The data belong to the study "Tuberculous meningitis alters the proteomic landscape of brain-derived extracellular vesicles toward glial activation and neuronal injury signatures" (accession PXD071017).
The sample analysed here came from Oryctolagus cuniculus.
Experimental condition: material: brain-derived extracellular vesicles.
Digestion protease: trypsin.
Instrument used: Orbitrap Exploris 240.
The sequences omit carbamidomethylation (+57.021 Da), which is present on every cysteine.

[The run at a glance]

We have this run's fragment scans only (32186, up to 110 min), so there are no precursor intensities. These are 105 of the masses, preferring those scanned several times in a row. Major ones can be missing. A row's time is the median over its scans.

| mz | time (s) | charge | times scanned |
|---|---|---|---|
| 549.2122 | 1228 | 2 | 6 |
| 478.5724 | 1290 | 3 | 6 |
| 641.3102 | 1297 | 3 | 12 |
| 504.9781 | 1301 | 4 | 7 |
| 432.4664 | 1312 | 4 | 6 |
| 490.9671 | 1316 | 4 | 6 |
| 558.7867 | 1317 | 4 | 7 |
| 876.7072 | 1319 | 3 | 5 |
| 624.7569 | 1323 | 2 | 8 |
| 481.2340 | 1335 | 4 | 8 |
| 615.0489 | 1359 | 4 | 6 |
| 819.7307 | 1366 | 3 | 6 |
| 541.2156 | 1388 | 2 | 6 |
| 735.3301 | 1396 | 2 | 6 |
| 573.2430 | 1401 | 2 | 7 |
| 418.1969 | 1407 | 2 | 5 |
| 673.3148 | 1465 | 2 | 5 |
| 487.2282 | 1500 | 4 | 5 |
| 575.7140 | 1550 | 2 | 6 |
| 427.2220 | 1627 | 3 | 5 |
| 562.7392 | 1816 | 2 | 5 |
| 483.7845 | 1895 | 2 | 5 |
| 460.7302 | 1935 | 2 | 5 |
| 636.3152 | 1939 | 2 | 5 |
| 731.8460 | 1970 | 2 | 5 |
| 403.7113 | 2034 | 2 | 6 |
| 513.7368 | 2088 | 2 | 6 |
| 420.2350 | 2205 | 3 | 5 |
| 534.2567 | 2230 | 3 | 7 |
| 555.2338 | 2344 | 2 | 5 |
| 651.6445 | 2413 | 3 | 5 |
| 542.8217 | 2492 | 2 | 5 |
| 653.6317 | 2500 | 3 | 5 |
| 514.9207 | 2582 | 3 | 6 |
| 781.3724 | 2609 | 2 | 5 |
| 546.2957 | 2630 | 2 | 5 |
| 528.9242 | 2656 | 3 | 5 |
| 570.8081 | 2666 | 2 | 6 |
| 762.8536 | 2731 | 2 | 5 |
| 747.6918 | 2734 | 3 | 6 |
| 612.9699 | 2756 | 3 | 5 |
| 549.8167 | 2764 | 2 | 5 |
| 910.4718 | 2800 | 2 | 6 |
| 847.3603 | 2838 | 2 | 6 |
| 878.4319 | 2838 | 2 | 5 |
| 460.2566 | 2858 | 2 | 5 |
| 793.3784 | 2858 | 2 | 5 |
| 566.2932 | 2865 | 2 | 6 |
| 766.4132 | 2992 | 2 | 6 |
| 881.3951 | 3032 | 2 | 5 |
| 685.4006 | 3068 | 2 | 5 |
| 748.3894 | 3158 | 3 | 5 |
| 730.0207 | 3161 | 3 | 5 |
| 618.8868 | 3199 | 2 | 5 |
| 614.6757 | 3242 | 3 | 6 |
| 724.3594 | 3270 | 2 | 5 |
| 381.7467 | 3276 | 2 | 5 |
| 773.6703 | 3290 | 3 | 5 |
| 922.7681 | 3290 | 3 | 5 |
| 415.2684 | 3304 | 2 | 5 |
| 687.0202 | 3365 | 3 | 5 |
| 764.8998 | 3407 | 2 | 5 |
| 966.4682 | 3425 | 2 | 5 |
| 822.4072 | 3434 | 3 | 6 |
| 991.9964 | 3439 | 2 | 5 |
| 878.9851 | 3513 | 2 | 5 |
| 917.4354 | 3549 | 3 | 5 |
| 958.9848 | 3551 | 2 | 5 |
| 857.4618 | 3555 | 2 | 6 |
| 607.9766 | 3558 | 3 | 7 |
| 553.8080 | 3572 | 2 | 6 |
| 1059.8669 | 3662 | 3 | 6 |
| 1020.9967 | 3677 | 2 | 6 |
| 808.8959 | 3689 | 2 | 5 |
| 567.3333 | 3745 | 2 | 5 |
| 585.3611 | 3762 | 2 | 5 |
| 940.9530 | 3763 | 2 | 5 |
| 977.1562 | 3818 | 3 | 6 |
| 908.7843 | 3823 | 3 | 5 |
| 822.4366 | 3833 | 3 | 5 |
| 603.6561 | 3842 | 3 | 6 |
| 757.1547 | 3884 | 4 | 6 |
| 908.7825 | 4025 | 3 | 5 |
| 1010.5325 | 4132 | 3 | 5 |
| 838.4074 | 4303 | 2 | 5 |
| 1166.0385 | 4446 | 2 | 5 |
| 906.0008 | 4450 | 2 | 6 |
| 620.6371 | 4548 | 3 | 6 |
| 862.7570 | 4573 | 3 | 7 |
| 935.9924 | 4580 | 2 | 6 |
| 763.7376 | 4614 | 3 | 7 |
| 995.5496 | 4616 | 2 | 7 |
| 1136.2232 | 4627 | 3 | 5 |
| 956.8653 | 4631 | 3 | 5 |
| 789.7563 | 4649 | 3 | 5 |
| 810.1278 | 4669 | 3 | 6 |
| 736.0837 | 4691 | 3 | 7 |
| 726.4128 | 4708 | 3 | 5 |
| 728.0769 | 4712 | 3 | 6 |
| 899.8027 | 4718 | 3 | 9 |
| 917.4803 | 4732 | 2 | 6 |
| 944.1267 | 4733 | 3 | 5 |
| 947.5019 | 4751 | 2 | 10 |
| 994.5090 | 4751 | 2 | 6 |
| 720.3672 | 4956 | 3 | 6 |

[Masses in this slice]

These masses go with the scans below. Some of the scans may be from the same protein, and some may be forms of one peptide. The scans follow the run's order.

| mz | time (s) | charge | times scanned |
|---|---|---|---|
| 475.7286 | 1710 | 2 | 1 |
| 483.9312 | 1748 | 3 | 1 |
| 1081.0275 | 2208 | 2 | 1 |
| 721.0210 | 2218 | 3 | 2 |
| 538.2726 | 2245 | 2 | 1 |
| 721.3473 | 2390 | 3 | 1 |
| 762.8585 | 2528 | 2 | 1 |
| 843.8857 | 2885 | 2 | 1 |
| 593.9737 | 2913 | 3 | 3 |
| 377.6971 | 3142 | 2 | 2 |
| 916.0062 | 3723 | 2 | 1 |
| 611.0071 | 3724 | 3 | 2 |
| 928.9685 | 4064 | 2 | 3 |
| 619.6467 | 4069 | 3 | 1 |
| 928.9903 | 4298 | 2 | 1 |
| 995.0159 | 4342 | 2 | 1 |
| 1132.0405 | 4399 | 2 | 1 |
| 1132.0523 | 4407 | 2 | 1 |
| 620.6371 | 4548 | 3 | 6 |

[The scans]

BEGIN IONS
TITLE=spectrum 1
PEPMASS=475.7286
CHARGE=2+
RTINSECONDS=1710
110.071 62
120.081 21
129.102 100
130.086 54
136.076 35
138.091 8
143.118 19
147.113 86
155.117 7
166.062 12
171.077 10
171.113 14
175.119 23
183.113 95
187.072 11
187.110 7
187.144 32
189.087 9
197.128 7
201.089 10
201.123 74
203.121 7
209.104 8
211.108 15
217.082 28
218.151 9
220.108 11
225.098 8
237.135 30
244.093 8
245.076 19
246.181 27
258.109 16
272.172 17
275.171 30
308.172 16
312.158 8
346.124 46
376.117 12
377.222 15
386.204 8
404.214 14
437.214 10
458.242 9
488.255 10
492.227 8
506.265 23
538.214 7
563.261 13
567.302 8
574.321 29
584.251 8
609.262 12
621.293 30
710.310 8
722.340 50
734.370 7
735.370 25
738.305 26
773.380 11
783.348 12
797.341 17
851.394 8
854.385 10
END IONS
Identified fragments:
129.10 → y1-H2O
147.11 → y1
201.12 → a2
130.09 → y1-NH3
722.34 → y6
346.12 → internal TDE
621.29 → y5
246.18 → y2
506.27 → y4
377.22 → y3
211.11 → b2-H2O
376.12 → internal DEM
488.26 → y4-H2O
312.16 → b3-H2O
Call: EVTDEMVK
Posterior probability: 0.99
From: Tryptophan--tRNA ligase, cytoplasmic (WARS1, P23612)

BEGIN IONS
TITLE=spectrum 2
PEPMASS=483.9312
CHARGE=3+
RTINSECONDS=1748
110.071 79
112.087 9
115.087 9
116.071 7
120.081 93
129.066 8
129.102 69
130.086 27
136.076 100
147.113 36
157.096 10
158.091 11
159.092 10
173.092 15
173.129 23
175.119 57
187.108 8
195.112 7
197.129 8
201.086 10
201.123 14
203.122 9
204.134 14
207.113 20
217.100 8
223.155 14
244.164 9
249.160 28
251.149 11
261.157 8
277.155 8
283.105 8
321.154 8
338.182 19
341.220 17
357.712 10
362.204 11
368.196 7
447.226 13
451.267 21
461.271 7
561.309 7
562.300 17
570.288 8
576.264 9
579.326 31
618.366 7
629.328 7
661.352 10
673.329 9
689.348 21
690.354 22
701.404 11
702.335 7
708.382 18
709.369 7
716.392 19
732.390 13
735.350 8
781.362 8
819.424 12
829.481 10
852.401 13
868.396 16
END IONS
Identified fragments:
136.08 → immonium Y
129.10 → b2(2+)
175.12 → y1
579.33 → y4
690.35 → y5-H2O
451.27 → y3
338.18 → y2
562.30 → y4-NH3
158.09 → y1-NH3
112.09 → immonium R-NH3
321.15 → y2-NH3
629.33 → b5
Call: KKNEELEQLYR
Posterior probability: 0.90
From: Pyridoxine-5'-phosphate oxidase (PNPO, G1TDS8)
Another precursor seems to contribute: FSAAEVTNK (2+), giving y1 147.11, y2 261.16, y3 362.20, y4 461.27, y6 661.35, y7 732.39, y8 819.42

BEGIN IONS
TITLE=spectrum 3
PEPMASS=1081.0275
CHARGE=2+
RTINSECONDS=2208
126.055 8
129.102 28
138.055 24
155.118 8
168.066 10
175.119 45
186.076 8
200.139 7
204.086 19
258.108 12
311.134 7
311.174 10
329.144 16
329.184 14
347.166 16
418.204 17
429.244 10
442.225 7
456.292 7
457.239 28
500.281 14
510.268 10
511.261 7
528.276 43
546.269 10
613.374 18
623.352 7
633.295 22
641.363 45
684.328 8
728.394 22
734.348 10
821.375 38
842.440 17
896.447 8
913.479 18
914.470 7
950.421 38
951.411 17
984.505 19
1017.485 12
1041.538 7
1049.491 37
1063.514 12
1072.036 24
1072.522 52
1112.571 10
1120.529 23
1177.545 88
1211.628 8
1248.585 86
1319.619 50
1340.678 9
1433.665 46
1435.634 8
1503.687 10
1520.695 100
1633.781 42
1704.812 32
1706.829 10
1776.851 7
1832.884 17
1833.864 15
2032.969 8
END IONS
Identified fragments:
1520.70 → y16
1177.55 → y12
1248.59 → y13
1072.52 → precursor-NH3(2+)
1319.62 → y14
1433.67 → y15
641.36 → b7
175.12 → y1
528.28 → b6
1633.78 → y17
950.42 → y9
821.38 → y8
1049.49 → y10
1704.81 → y18
457.24 → b5
1072.04 → precursor-H2O(2+)
1120.53 → y11
728.39 → b8
633.30 → y6
984.51 → b11
913.48 → b10
842.44 → b9
418.20 → y4
1832.88 → y20
347.17 → y3
329.14 → internal AEGA
500.28 → a6
329.18 → b3
258.11 → internal AEG
734.35 → y7
1112.57 → b13
1503.69 → y16-NH3
510.27 → b6-H2O
311.17 → b3-H2O
546.27 → y5
429.24 → a5
1340.68 → b15
1211.63 → b14
896.45 → b10-NH3
2032.97 → y22
623.35 → b7-H2O
1041.54 → b12
200.14 → b2
511.26 → b6-NH3
Call: KAEGAALSNAAGAVESTSQAGDR
Posterior probability: 0.99
From: Protein kinase C and casein kinase substrate in neurons protein 1 (PACSIN1, G1T140)

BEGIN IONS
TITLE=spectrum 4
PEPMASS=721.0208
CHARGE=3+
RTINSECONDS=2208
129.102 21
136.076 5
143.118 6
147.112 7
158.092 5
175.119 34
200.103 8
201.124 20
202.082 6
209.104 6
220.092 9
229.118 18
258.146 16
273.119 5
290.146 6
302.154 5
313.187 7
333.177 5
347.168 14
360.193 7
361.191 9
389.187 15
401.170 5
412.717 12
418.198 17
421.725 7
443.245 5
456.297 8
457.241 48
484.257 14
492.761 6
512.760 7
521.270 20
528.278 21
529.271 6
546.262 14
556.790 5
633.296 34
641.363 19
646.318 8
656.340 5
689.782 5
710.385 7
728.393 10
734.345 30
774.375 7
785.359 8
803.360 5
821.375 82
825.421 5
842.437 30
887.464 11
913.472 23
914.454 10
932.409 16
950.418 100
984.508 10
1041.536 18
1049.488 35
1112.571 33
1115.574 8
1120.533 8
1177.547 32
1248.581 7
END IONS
The same neutral mass as scan 3, at another charge and at about the same time. The peaks in common include that scan's y6, y7, y8, y9, y10, y11, y12 and y13.
Identified fragments:
950.42 → y9
821.38 → y8
457.24 → b5
1049.49 → y10
633.30 → y6
175.12 → y1
1112.57 → b13
1177.55 → y12
842.44 → b9
734.35 → y7
913.47 → b10
528.28 → b6
521.27 → b12(2+)
201.12 → internal LS
641.36 → b7
1041.54 → b12
229.12 → internal VE
932.41 → y9-H2O
546.26 → y5
347.17 → y3
412.72 → b9-H2O(2+)
984.51 → b11
728.39 → b8
1120.53 → y11
200.10 → internal QA
421.73 → b9(2+)
710.39 → b8-H2O
313.19 → internal GAAL
1248.58 → y13
512.76 → b12-NH3(2+)
202.08 → internal SN
290.15 → y2
492.76 → b11(2+)
803.36 → y8-H2O
273.12 → y2-NH3
556.79 → b13(2+)
158.09 → y1-NH3
Call: KAEGAALSNAAGAVESTSQAGDR
Posterior probability: 0.99
From: Protein kinase C and casein kinase substrate in neurons protein 1 (PACSIN1, G1T140)

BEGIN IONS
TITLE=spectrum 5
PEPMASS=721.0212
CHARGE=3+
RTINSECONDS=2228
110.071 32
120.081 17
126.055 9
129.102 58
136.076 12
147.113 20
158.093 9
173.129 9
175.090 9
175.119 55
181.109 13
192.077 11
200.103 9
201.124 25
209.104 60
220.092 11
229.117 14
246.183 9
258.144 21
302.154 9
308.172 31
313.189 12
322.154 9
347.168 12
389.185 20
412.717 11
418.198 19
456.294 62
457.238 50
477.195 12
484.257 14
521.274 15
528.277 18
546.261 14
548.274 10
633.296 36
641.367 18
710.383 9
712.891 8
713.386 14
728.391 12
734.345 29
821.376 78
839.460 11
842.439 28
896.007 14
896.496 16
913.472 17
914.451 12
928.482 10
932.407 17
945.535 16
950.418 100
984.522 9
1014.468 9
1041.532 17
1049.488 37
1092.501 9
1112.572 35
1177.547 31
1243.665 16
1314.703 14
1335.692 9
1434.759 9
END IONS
Same precursor as scan 4 and at about the same time. The peaks in common include scan 4's y3, y5, y6, y7, y8, y9, y10 and y12.
Identified fragments:
950.42 → y9
821.38 → y8
175.12 → y1
457.24 → b5
1049.49 → y10
633.30 → y6
1112.57 → b13
1177.55 → y12
734.35 → y7
842.44 → b9
201.12 → internal LS
528.28 → b6
641.37 → b7
1041.53 → b12
932.41 → y9-H2O
913.47 → b10
521.27 → b12(2+)
546.26 → y5
229.12 → internal VE
313.19 → internal GAAL
347.17 → y3
728.39 → b8
412.72 → b9-H2O(2+)
548.27 → b13-NH3(2+)
173.13 → internal LS-CO
158.09 → y1-NH3
984.52 → b11
710.38 → b8-H2O
200.10 → internal QA
Call: KAEGAALSNAAGAVESTSQAGDR
Posterior probability: 0.99
From: Protein kinase C and casein kinase substrate in neurons protein 1 (PACSIN1, G1T140)

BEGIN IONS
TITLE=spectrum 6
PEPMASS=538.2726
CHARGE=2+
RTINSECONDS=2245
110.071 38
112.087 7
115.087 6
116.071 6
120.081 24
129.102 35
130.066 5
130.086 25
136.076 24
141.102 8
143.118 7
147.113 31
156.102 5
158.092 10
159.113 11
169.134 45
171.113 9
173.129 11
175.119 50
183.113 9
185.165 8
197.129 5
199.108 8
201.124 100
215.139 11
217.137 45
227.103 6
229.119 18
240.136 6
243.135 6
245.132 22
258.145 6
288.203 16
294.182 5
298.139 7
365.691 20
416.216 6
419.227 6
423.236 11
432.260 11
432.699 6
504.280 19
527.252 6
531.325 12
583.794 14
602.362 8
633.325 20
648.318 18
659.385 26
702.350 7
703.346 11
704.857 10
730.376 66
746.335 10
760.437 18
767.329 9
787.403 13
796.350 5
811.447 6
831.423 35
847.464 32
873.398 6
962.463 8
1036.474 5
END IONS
Identified fragments:
730.38 → y6
175.12 → y1
217.14 → a2
831.42 → y7
245.13 → b2
365.69 → y6(2+)
633.33 → y5
504.28 → y4
288.20 → y2
158.09 → y1-NH3
962.46 → y8
112.09 → immonium R-NH3
416.22 → y7(2+)
Call: LMTPESEIR
Posterior probability: 0.90
From: Ethylmalonyl-CoA decarboxylase (ECHDC1, A0A5F9CKD8)
Another precursor seems to contribute: DLSTGAVSAVR (2+), giving b2 229.12, y4 432.26, y5 531.33, y6 602.36, y7 659.39, y8 760.44, y9 847.46

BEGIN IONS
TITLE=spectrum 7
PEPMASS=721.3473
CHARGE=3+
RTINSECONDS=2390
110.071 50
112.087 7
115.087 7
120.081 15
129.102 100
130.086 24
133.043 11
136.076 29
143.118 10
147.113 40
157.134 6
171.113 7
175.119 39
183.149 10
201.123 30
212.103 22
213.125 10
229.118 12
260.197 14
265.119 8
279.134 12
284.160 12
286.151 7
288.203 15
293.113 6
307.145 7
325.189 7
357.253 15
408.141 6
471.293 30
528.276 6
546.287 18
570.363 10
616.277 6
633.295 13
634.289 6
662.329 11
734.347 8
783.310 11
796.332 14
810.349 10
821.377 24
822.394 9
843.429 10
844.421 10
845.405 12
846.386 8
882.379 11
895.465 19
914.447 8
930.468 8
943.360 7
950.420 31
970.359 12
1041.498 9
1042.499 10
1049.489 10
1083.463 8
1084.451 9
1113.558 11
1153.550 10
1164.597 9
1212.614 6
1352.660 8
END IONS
Compared with scan 5, the neutral mass is about 0.98 Da heavier. Recurring here: that scan's b6, y1, y6, y7, y8, y9 and y10. Shifted by that mass: scan 5's b9 to 843.43, b10 to 914.45, b12 to 1042.50, b13 to 1113.56.
Identified fragments:
175.12 → y1
950.42 → y9
821.38 → y8
633.30 → y6
662.33 → b15-H2O(2+)
1113.56 → b13
1042.50 → b12
1049.49 → y10
843.43 → b9
734.35 → y7
914.45 → b10
265.12 → y5-NH3(2+)
112.09 → immonium R-NH3
528.28 → b6
616.28 → y6-NH3
1212.61 → b14
Call: KAEGAALSN(deam)AAGAVESTSQAGDR
Posterior probability: 0.85
From: Protein kinase C and casein kinase substrate in neurons protein 1 (PACSIN1, G1T140)

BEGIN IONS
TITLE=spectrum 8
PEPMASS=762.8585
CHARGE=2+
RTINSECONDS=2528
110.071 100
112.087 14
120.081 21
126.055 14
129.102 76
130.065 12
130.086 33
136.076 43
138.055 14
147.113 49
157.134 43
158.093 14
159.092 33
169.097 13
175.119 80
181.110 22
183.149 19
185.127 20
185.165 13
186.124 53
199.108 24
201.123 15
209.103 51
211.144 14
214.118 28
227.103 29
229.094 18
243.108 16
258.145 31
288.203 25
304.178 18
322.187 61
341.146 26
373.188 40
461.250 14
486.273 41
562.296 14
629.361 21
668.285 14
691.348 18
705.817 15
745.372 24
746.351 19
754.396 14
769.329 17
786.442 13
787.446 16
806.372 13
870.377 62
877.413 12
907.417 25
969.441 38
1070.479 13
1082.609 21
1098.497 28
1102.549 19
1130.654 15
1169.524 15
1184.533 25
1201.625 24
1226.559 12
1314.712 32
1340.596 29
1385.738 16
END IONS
Identified fragments:
175.12 → y1
870.38 → y7
322.19 → y2
157.13 → a2
969.44 → y8
1340.60 → y13
1098.50 → y9
120.08 → immonium F
185.13 → b2
304.18 → y2-H2O
769.33 → y6
243.11 → internal GGGA
1169.52 → y10
158.09 → y1-NH3
668.29 → y5
112.09 → immonium R-NH3
1070.48 → b12-H2O
1226.56 → y11
Call: ALGGGAEVTTACDFR
Posterior probability: 0.99
From: Ethylmalonyl-CoA decarboxylase (ECHDC1, A0A5F9CKD8)

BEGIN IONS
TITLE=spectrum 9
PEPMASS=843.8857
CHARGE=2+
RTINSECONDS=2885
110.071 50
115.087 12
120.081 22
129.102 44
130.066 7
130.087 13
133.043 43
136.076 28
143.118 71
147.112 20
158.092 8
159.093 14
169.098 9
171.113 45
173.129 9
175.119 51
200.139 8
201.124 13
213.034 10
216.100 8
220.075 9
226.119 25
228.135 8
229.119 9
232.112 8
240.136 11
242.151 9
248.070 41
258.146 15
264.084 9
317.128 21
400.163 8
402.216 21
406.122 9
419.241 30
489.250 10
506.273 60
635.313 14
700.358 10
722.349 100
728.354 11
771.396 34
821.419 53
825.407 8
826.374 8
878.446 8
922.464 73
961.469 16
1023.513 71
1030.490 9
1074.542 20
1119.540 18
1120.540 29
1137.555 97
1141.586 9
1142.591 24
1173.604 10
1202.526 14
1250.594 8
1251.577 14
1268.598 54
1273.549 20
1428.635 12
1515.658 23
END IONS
Identified fragments: none
Call: unknown

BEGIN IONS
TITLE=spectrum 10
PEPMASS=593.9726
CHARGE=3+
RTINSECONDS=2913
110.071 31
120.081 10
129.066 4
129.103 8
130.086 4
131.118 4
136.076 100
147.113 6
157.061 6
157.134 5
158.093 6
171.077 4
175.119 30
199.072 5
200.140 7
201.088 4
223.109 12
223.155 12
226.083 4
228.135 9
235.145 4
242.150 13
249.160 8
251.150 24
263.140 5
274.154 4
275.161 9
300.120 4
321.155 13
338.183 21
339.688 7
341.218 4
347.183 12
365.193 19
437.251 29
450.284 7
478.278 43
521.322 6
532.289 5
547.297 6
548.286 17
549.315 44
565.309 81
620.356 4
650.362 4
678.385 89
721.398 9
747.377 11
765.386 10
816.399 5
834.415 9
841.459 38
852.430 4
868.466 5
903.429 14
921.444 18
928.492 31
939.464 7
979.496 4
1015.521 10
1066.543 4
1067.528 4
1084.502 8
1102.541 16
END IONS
Identified fragments:
136.08 → immonium Y
678.39 → y5
565.31 → y4
549.32 → b5
478.28 → b4
841.46 → y6
110.07 → immonium H
928.49 → y7
175.12 → y1
437.25 → y3
251.15 → b2
338.18 → y2
365.19 → b3
921.44 → b9-H2O
548.29 → y4-NH3
1102.54 → y9
242.15 → internal IQ
321.16 → y2-NH3
347.18 → b3-H2O
223.16 → a2
747.38 → b7-H2O
1015.52 → y8
765.39 → b7
275.16 → b5(2+)
834.42 → b8-H2O
228.14 → internal LN
1084.50 → b10-H2O
450.28 → a4
200.14 → internal LN-CO
939.46 → b9
521.32 → a5
547.30 → y4-H2O
158.09 → y1-NH3
263.14 → internal VY
532.29 → b5-NH3
235.15 → internal VY-CO
201.09 → internal AE
852.43 → b8
341.22 → internal LNL
Call: HLNLAESSSYIQVYR
Posterior probability: 0.99
From: Protein kinase C and casein kinase substrate in neurons protein 1 (PACSIN1, G1T140)

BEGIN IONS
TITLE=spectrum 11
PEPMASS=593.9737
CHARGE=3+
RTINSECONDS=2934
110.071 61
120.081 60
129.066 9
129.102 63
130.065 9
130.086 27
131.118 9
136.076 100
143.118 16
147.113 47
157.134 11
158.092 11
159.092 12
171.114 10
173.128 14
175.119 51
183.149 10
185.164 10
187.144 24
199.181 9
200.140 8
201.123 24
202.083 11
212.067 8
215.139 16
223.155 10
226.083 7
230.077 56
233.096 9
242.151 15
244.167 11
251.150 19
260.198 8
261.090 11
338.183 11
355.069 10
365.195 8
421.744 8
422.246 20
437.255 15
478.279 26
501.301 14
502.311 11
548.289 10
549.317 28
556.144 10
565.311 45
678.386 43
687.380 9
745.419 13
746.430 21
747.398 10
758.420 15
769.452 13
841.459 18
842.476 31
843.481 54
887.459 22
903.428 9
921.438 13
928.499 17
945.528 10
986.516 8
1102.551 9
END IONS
Same precursor as scan 10 and at about the same time. Shared peaks include that scan's y1, y2, y3, y4, y5, y6, y7 and y9.
Identified fragments:
136.08 → immonium Y
110.07 → immonium H
175.12 → y1
565.31 → y4
678.39 → y5
549.32 → b5
478.28 → b4
251.15 → b2
841.46 → y6
928.50 → y7
437.26 → y3
921.44 → b9-H2O
158.09 → y1-NH3
338.18 → y2
548.29 → y4-NH3
223.16 → a2
1102.55 → y9
365.20 → b3
Call: HLNLAESSSYIQVYR
Posterior probability: 0.99
From: Protein kinase C and casein kinase substrate in neurons protein 1 (PACSIN1, G1T140)

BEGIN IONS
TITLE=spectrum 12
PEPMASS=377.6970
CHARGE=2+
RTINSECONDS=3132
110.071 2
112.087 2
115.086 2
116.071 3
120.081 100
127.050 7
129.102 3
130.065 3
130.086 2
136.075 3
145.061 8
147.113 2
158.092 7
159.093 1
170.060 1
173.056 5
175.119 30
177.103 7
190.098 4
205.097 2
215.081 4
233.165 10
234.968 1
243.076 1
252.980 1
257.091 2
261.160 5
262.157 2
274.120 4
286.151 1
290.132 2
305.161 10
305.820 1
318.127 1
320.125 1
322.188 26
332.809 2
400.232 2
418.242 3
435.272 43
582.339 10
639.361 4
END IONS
Identified fragments: none
Call: unassigned

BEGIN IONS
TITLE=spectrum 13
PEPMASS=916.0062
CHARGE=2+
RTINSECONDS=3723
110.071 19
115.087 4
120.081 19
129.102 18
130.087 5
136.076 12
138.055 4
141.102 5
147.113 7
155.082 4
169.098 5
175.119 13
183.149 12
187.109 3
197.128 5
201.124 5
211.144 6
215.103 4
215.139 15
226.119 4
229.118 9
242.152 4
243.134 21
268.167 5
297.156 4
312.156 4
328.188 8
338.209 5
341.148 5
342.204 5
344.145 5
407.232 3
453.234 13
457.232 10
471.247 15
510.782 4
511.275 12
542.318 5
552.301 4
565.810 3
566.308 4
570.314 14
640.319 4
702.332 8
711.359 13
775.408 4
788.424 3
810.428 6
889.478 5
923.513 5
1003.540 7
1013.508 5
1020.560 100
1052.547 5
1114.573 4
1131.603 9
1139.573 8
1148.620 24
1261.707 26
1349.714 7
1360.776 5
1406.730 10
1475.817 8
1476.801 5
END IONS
Identified fragments:
1020.56 → y9
1261.71 → y11
1148.62 → y10
243.13 → b2
110.07 → immonium H
215.14 → a2
471.25 → b4
570.31 → b5
175.12 → y1
453.23 → b4-H2O
711.36 → y6
511.28 → y4
183.15 → internal PL-CO
1131.60 → y10-NH3
229.12 → internal ID
1475.82 → y13
328.19 → internal IDV
1003.54 → y9-NH3
810.43 → y7
211.14 → internal PL
923.51 → y8
542.32 → a5
201.12 → internal ID-CO
342.20 → internal LID
338.21 → b3-H2O
1360.78 → y12
215.10 → internal DV
510.78 → y9(2+)
226.12 → internal QP
552.30 → b5-H2O
242.15 → internal LQ
640.32 → y5
566.31 → y10-NH3(2+)
187.11 → internal DV-CO
565.81 → y10-H2O(2+)
Call: ELIDVLQPLVAEHQAR
Posterior probability: 0.99
From: Tryptophan--tRNA ligase, cytoplasmic (WARS1, P23612)

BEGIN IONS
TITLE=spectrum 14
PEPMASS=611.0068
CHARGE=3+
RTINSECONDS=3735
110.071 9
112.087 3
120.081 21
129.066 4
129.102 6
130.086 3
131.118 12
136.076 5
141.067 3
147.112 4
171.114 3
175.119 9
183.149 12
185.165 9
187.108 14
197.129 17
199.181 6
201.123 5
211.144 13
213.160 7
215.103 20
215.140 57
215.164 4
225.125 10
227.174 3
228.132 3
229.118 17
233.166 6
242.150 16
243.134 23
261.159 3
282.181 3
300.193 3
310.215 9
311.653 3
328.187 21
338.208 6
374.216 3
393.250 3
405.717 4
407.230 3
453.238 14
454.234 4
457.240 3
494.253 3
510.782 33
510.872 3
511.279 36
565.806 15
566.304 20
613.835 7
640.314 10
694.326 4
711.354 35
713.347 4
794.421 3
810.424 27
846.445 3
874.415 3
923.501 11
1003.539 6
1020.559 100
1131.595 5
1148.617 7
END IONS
Same neutral mass as scan 13, in a different charge state and at about the same time. Recurring here: that scan's y4, y5, y6, y7, y8, y9, y9(2+) and y10.
Identified fragments:
1020.56 → y9
215.14 → a2
511.28 → y4
711.35 → y6
510.78 → y9(2+)
810.42 → y7
243.13 → b2
328.19 → internal IDV
566.30 → y10-NH3(2+)
215.10 → internal DV
229.12 → internal ID
242.15 → internal LQ
565.81 → y10-H2O(2+)
187.11 → internal DV-CO
453.24 → b4-H2O
211.14 → internal PL
183.15 → internal PL-CO
923.50 → y8
640.31 → y5
225.13 → b2-H2O
110.07 → immonium H
175.12 → y1
185.17 → internal VL-CO
310.22 → internal PLV
213.16 → internal VL
1148.62 → y10
199.18 → internal LI-CO
1003.54 → y9-NH3
338.21 → b3-H2O
1131.60 → y10-NH3
201.12 → internal ID-CO
405.72 → y7(2+)
694.33 → y6-NH3
171.11 → internal VA
112.09 → immonium R-NH3
494.25 → y4-NH3
374.22 → y3
227.17 → internal LI
794.42 → b7-NH3
311.65 → y5-H2O(2+)
Call: ELIDVLQPLVAEHQAR
Posterior probability: 0.99
From: Tryptophan--tRNA ligase, cytoplasmic (WARS1, P23612)

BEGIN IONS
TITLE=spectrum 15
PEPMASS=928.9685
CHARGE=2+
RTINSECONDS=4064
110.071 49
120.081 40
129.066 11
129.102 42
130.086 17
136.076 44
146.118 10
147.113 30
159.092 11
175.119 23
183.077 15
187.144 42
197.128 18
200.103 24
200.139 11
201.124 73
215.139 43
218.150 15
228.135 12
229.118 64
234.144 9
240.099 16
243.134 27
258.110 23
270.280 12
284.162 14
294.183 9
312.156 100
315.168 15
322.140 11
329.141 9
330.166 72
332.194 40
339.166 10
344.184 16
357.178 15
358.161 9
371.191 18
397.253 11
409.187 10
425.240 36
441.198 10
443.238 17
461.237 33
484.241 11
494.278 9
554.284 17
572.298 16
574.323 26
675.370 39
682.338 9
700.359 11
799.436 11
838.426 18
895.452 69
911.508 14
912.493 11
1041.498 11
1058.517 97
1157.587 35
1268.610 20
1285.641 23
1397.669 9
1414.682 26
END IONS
Identified fragments:
312.16 → b3-H2O
1058.52 → y9
201.12 → a2
330.17 → b3
895.45 → y8
229.12 → b2
136.08 → immonium Y
215.14 → internal LT
187.14 → internal LT-CO
129.10 → y1-H2O
332.19 → y3
675.37 → y6
425.24 → b4-H2O
1157.59 → y10
461.24 → y4
147.11 → y1
243.13 → internal LE
1414.68 → y12
574.32 → y5
1285.64 → y11
258.11 → internal EQ
1268.61 → y11-NH3
371.19 → internal LEQ
197.13 → internal LT-H2O
838.43 → y7
130.09 → y1-NH3
554.28 → b5-H2O
572.30 → b5
344.18 → internal TLE
240.10 → internal EQ-H2O
357.18 → internal EQV
315.17 → y3-NH3
218.15 → y2
228.14 → internal QV
200.14 → y2-H2O
700.36 → b6
1041.50 → y9-NH3
322.14 → internal GYT
339.17 → internal EQV-H2O
682.34 → b6-H2O
1397.67 → y12-NH3
Call: DLTLEQVYGYTLENAK
Posterior probability: 0.99
From: Tryptophan--tRNA ligase, cytoplasmic (WARS1, P23612)

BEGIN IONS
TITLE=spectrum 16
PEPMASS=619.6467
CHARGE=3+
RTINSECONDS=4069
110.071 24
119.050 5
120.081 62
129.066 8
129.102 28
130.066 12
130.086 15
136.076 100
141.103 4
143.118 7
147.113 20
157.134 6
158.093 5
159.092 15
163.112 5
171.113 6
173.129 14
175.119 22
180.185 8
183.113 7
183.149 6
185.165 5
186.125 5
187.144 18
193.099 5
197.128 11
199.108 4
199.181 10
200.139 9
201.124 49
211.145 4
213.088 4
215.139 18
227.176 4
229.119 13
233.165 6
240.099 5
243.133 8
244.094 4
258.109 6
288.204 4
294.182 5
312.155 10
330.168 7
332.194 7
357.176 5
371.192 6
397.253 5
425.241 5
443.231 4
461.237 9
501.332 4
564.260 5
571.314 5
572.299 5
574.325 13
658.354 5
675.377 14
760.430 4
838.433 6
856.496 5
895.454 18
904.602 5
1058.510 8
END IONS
The same neutral mass as scan 15, in a different charge state and at about the same time. Recurring here: scan 15's y1, y3, y4, y5, y6, y7, y8 and y9.
Identified fragments:
136.08 → immonium Y
201.12 → a2
129.10 → y1-H2O
147.11 → y1
895.45 → y8
187.14 → internal LT-CO
215.14 → internal LT
130.09 → y1-NH3
675.38 → y6
229.12 → b2
574.33 → y5
197.13 → internal LT-H2O
312.16 → b3-H2O
461.24 → y4
200.14 → y2-H2O
1058.51 → y9
243.13 → internal LE
330.17 → b3
332.19 → y3
258.11 → internal EQ
838.43 → y7
371.19 → internal LEQ
240.10 → internal EQ-H2O
572.30 → b5
425.24 → b4-H2O
357.18 → internal EQV
443.23 → y4-H2O
244.09 → internal EN
Call: DLTLEQVYGYTLENAK
Posterior probability: 0.99
From: Tryptophan--tRNA ligase, cytoplasmic (WARS1, P23612)

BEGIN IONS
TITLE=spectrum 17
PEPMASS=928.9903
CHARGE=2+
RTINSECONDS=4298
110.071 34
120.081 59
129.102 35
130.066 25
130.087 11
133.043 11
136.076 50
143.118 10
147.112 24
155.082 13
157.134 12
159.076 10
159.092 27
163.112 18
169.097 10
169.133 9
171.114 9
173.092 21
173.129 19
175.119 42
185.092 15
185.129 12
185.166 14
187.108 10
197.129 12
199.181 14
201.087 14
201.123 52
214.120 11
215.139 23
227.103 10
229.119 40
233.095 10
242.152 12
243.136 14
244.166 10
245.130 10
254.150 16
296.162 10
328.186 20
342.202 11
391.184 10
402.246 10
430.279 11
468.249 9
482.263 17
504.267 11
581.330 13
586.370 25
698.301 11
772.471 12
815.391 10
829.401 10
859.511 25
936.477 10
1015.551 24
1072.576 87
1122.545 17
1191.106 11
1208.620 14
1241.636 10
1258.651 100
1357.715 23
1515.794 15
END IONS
Identified fragments:
1258.65 → y12
1072.58 → y11
201.12 → a2
175.12 → y1
229.12 → b2
159.09 → immonium W
1015.55 → y10
1357.72 → y13
482.26 → b5-H2O
1515.79 → y15
581.33 → b6-H2O
430.28 → y4
342.20 → b3
1241.64 → y12-NH3
Call: DLLGTVWGGTANLEAIAR
Posterior probability: 0.90
From: Ethylmalonyl-CoA decarboxylase (ECHDC1, A0A5F9CKD8)

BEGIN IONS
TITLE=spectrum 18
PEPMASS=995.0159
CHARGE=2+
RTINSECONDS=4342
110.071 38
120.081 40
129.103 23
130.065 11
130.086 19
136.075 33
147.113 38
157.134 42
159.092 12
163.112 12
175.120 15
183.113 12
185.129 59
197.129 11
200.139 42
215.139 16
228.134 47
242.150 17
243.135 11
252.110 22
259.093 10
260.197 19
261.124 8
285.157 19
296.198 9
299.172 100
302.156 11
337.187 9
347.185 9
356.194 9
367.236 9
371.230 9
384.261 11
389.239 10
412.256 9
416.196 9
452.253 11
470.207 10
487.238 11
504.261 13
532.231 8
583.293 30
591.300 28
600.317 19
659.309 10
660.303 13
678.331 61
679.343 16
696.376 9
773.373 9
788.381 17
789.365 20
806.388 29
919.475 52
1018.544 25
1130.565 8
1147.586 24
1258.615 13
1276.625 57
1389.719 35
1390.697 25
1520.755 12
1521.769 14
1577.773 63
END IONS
Identified fragments:
299.17 → b3
1577.77 → y14
678.33 → y6
185.13 → b2
1276.63 → y11
919.48 → y8
228.13 → internal LN
157.13 → a2
200.14 → internal LN-CO
147.11 → y1
1389.72 → y12
583.29 → b6-NH3
806.39 → y7
591.30 → y5
1018.54 → y9
1147.59 → y10
129.10 → y1-H2O
789.37 → y7-NH3
600.32 → b6
260.20 → y2
130.09 → y1-NH3
285.16 → internal NIG
242.15 → internal LQ
788.38 → y7-H2O
215.14 → internal IE-CO
1521.77 → y13 13C
504.26 → y4
1258.62 → y11-H2O
1520.76 → y13
452.25 → b5-NH3
487.24 → y4-NH3
243.14 → internal IE
384.26 → a4
302.16 → internal IGM
389.24 → y3
259.09 → internal EE
696.38 → b7-NH3
416.20 → internal NIGM
412.26 → b4
371.23 → y3-H2O
1130.57 → y10-NH3
Call: ALNIGMIEEVLQSSDEIK
Posterior probability: 0.99
From: Ethylmalonyl-CoA decarboxylase (ECHDC1, A0A5F9CKD8)

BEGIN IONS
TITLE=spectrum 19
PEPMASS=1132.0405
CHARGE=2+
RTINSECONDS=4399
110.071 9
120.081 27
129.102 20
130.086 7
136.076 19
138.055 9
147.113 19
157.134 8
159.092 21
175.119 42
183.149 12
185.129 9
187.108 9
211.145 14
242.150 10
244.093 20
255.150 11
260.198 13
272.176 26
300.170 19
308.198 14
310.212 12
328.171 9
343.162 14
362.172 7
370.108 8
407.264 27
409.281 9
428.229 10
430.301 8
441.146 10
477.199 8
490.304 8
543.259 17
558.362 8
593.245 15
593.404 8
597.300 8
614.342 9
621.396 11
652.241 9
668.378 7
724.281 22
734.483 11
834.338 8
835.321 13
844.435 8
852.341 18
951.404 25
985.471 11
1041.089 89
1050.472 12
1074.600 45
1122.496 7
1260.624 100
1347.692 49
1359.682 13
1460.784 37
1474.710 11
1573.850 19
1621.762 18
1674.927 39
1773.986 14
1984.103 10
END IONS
Identified fragments:
1260.62 → y11
120.08 → immonium F
272.18 → a2
951.40 → y8
724.28 → y6
159.09 → immonium W
129.10 → y1-H2O
300.17 → b2
147.11 → y1
1621.76 → y14
852.34 → y7
543.26 → b4
593.25 → y5
343.16 → internal QDV
835.32 → y7-NH3
1359.68 → y12
1050.47 → y9
310.21 → internal VPL
985.47 → b8-H2O
1474.71 → y13
428.23 → b3
409.28 → internal VPLV
834.34 → y7-H2O
477.20 → internal DVFD
362.17 → internal DVF
668.38 → internal PLVVQM
130.09 → y1-NH3
Call: WLQDVFDVPLVVQMSDDEK
Posterior probability: 0.90
From: Tryptophan--tRNA ligase, cytoplasmic (WARS1, P23612)

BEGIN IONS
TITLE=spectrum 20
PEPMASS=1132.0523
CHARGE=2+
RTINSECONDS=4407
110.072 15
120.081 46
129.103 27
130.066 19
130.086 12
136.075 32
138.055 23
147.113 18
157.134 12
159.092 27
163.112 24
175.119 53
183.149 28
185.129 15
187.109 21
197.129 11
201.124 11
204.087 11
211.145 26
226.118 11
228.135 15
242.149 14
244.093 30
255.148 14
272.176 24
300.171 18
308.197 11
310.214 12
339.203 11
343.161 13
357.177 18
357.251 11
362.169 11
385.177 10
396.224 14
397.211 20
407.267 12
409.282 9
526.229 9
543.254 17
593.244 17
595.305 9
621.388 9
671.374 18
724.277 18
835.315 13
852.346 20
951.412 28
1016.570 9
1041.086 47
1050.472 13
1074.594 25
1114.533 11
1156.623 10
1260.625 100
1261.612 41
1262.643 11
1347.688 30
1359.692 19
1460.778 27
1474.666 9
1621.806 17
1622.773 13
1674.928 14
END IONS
Same precursor as scan 19 and at about the same time. The peaks in common include that scan's y1, y5, y6, y7, y8, y9, y11 and y12.
Identified fragments:
1260.63 → y11
120.08 → immonium F
951.41 → y8
129.10 → y1-H2O
159.09 → immonium W
272.18 → a2
852.35 → y7
1359.69 → y12
724.28 → y6
357.18 → internal LQD
147.11 → y1
300.17 → b2
543.25 → b4
1621.81 → y14
593.24 → y5
835.32 → y7-NH3
1050.47 → y9
343.16 → internal QDV
310.21 → internal VPL
130.09 → y1-NH3
409.28 → internal VPLV
526.23 → b4-NH3
Call: WLQDVFDVPLVVQMSDDEK
Posterior probability: 0.99
From: Tryptophan--tRNA ligase, cytoplasmic (WARS1, P23612)

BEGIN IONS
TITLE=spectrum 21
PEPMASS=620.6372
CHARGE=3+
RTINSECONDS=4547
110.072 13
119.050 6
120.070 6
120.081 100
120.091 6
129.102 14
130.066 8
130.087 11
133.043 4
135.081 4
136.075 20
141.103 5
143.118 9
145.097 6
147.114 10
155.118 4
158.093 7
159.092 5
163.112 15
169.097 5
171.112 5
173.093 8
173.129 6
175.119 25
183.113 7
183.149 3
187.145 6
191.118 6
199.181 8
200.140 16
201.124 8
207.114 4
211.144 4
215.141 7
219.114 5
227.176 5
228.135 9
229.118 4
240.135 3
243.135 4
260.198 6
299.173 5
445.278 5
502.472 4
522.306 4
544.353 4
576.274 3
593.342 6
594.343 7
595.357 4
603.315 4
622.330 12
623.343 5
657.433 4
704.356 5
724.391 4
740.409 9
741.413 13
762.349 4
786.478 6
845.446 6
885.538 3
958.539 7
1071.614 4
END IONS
Identified fragments: none
Call: no peptide assigned

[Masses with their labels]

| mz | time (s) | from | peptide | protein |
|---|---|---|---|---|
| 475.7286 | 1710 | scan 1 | EVTDEMVK | WARS1 |
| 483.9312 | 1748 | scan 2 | KKNEELEQLYR | PNPO |
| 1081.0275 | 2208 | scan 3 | KAEGAALSNAAGAVESTSQAGDR | PACSIN1 |
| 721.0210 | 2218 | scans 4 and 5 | KAEGAALSNAAGAVESTSQAGDR | PACSIN1 |
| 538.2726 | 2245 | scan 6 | LMTPESEIR | ECHDC1 |
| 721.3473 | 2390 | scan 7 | KAEGAALSN(deam)AAGAVESTSQAGDR | PACSIN1 |
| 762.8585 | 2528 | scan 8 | ALGGGAEVTTACDFR | ECHDC1 |
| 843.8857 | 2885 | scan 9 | not assigned | - |
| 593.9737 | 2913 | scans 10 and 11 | HLNLAESSSYIQVYR | PACSIN1 |
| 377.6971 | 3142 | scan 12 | not assigned | - |
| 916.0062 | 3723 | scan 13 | ELIDVLQPLVAEHQAR | WARS1 |
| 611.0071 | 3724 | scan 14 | ELIDVLQPLVAEHQAR | WARS1 |
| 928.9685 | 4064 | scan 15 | DLTLEQVYGYTLENAK | WARS1 |
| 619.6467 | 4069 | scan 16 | DLTLEQVYGYTLENAK | WARS1 |
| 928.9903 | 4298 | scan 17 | DLLGTVWGGTANLEAIAR | ECHDC1 |
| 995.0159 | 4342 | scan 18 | ALNIGMIEEVLQSSDEIK | ECHDC1 |
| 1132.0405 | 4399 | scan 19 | WLQDVFDVPLVVQMSDDEK | WARS1 |
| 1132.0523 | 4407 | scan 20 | WLQDVFDVPLVVQMSDDEK | WARS1 |
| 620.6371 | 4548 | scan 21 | not assigned | - |

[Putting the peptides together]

- Scans 1, 13, 14, 15, 16, 19 and 20: 4 peptides of Tryptophan--tRNA ligase, cytoplasmic (WARS1, P23612). These scans cover residues 186-204, 209-224, 437-452 and 455-462 of its 475 residues.
- Scans 3, 4, 5, 7, 10 and 11: 2 peptides of Protein kinase C and casein kinase substrate in neurons protein 1 (PACSIN1, G1T140). These scans cover residues 255-269 and 322-344 of its 444 residues.
- Scans 6, 8, 17 and 18: 4 peptides of Ethylmalonyl-CoA decarboxylase (ECHDC1, A0A5F9CKD8). These scans cover residues 157-180, 222-239 and 283-300 of its 306 residues.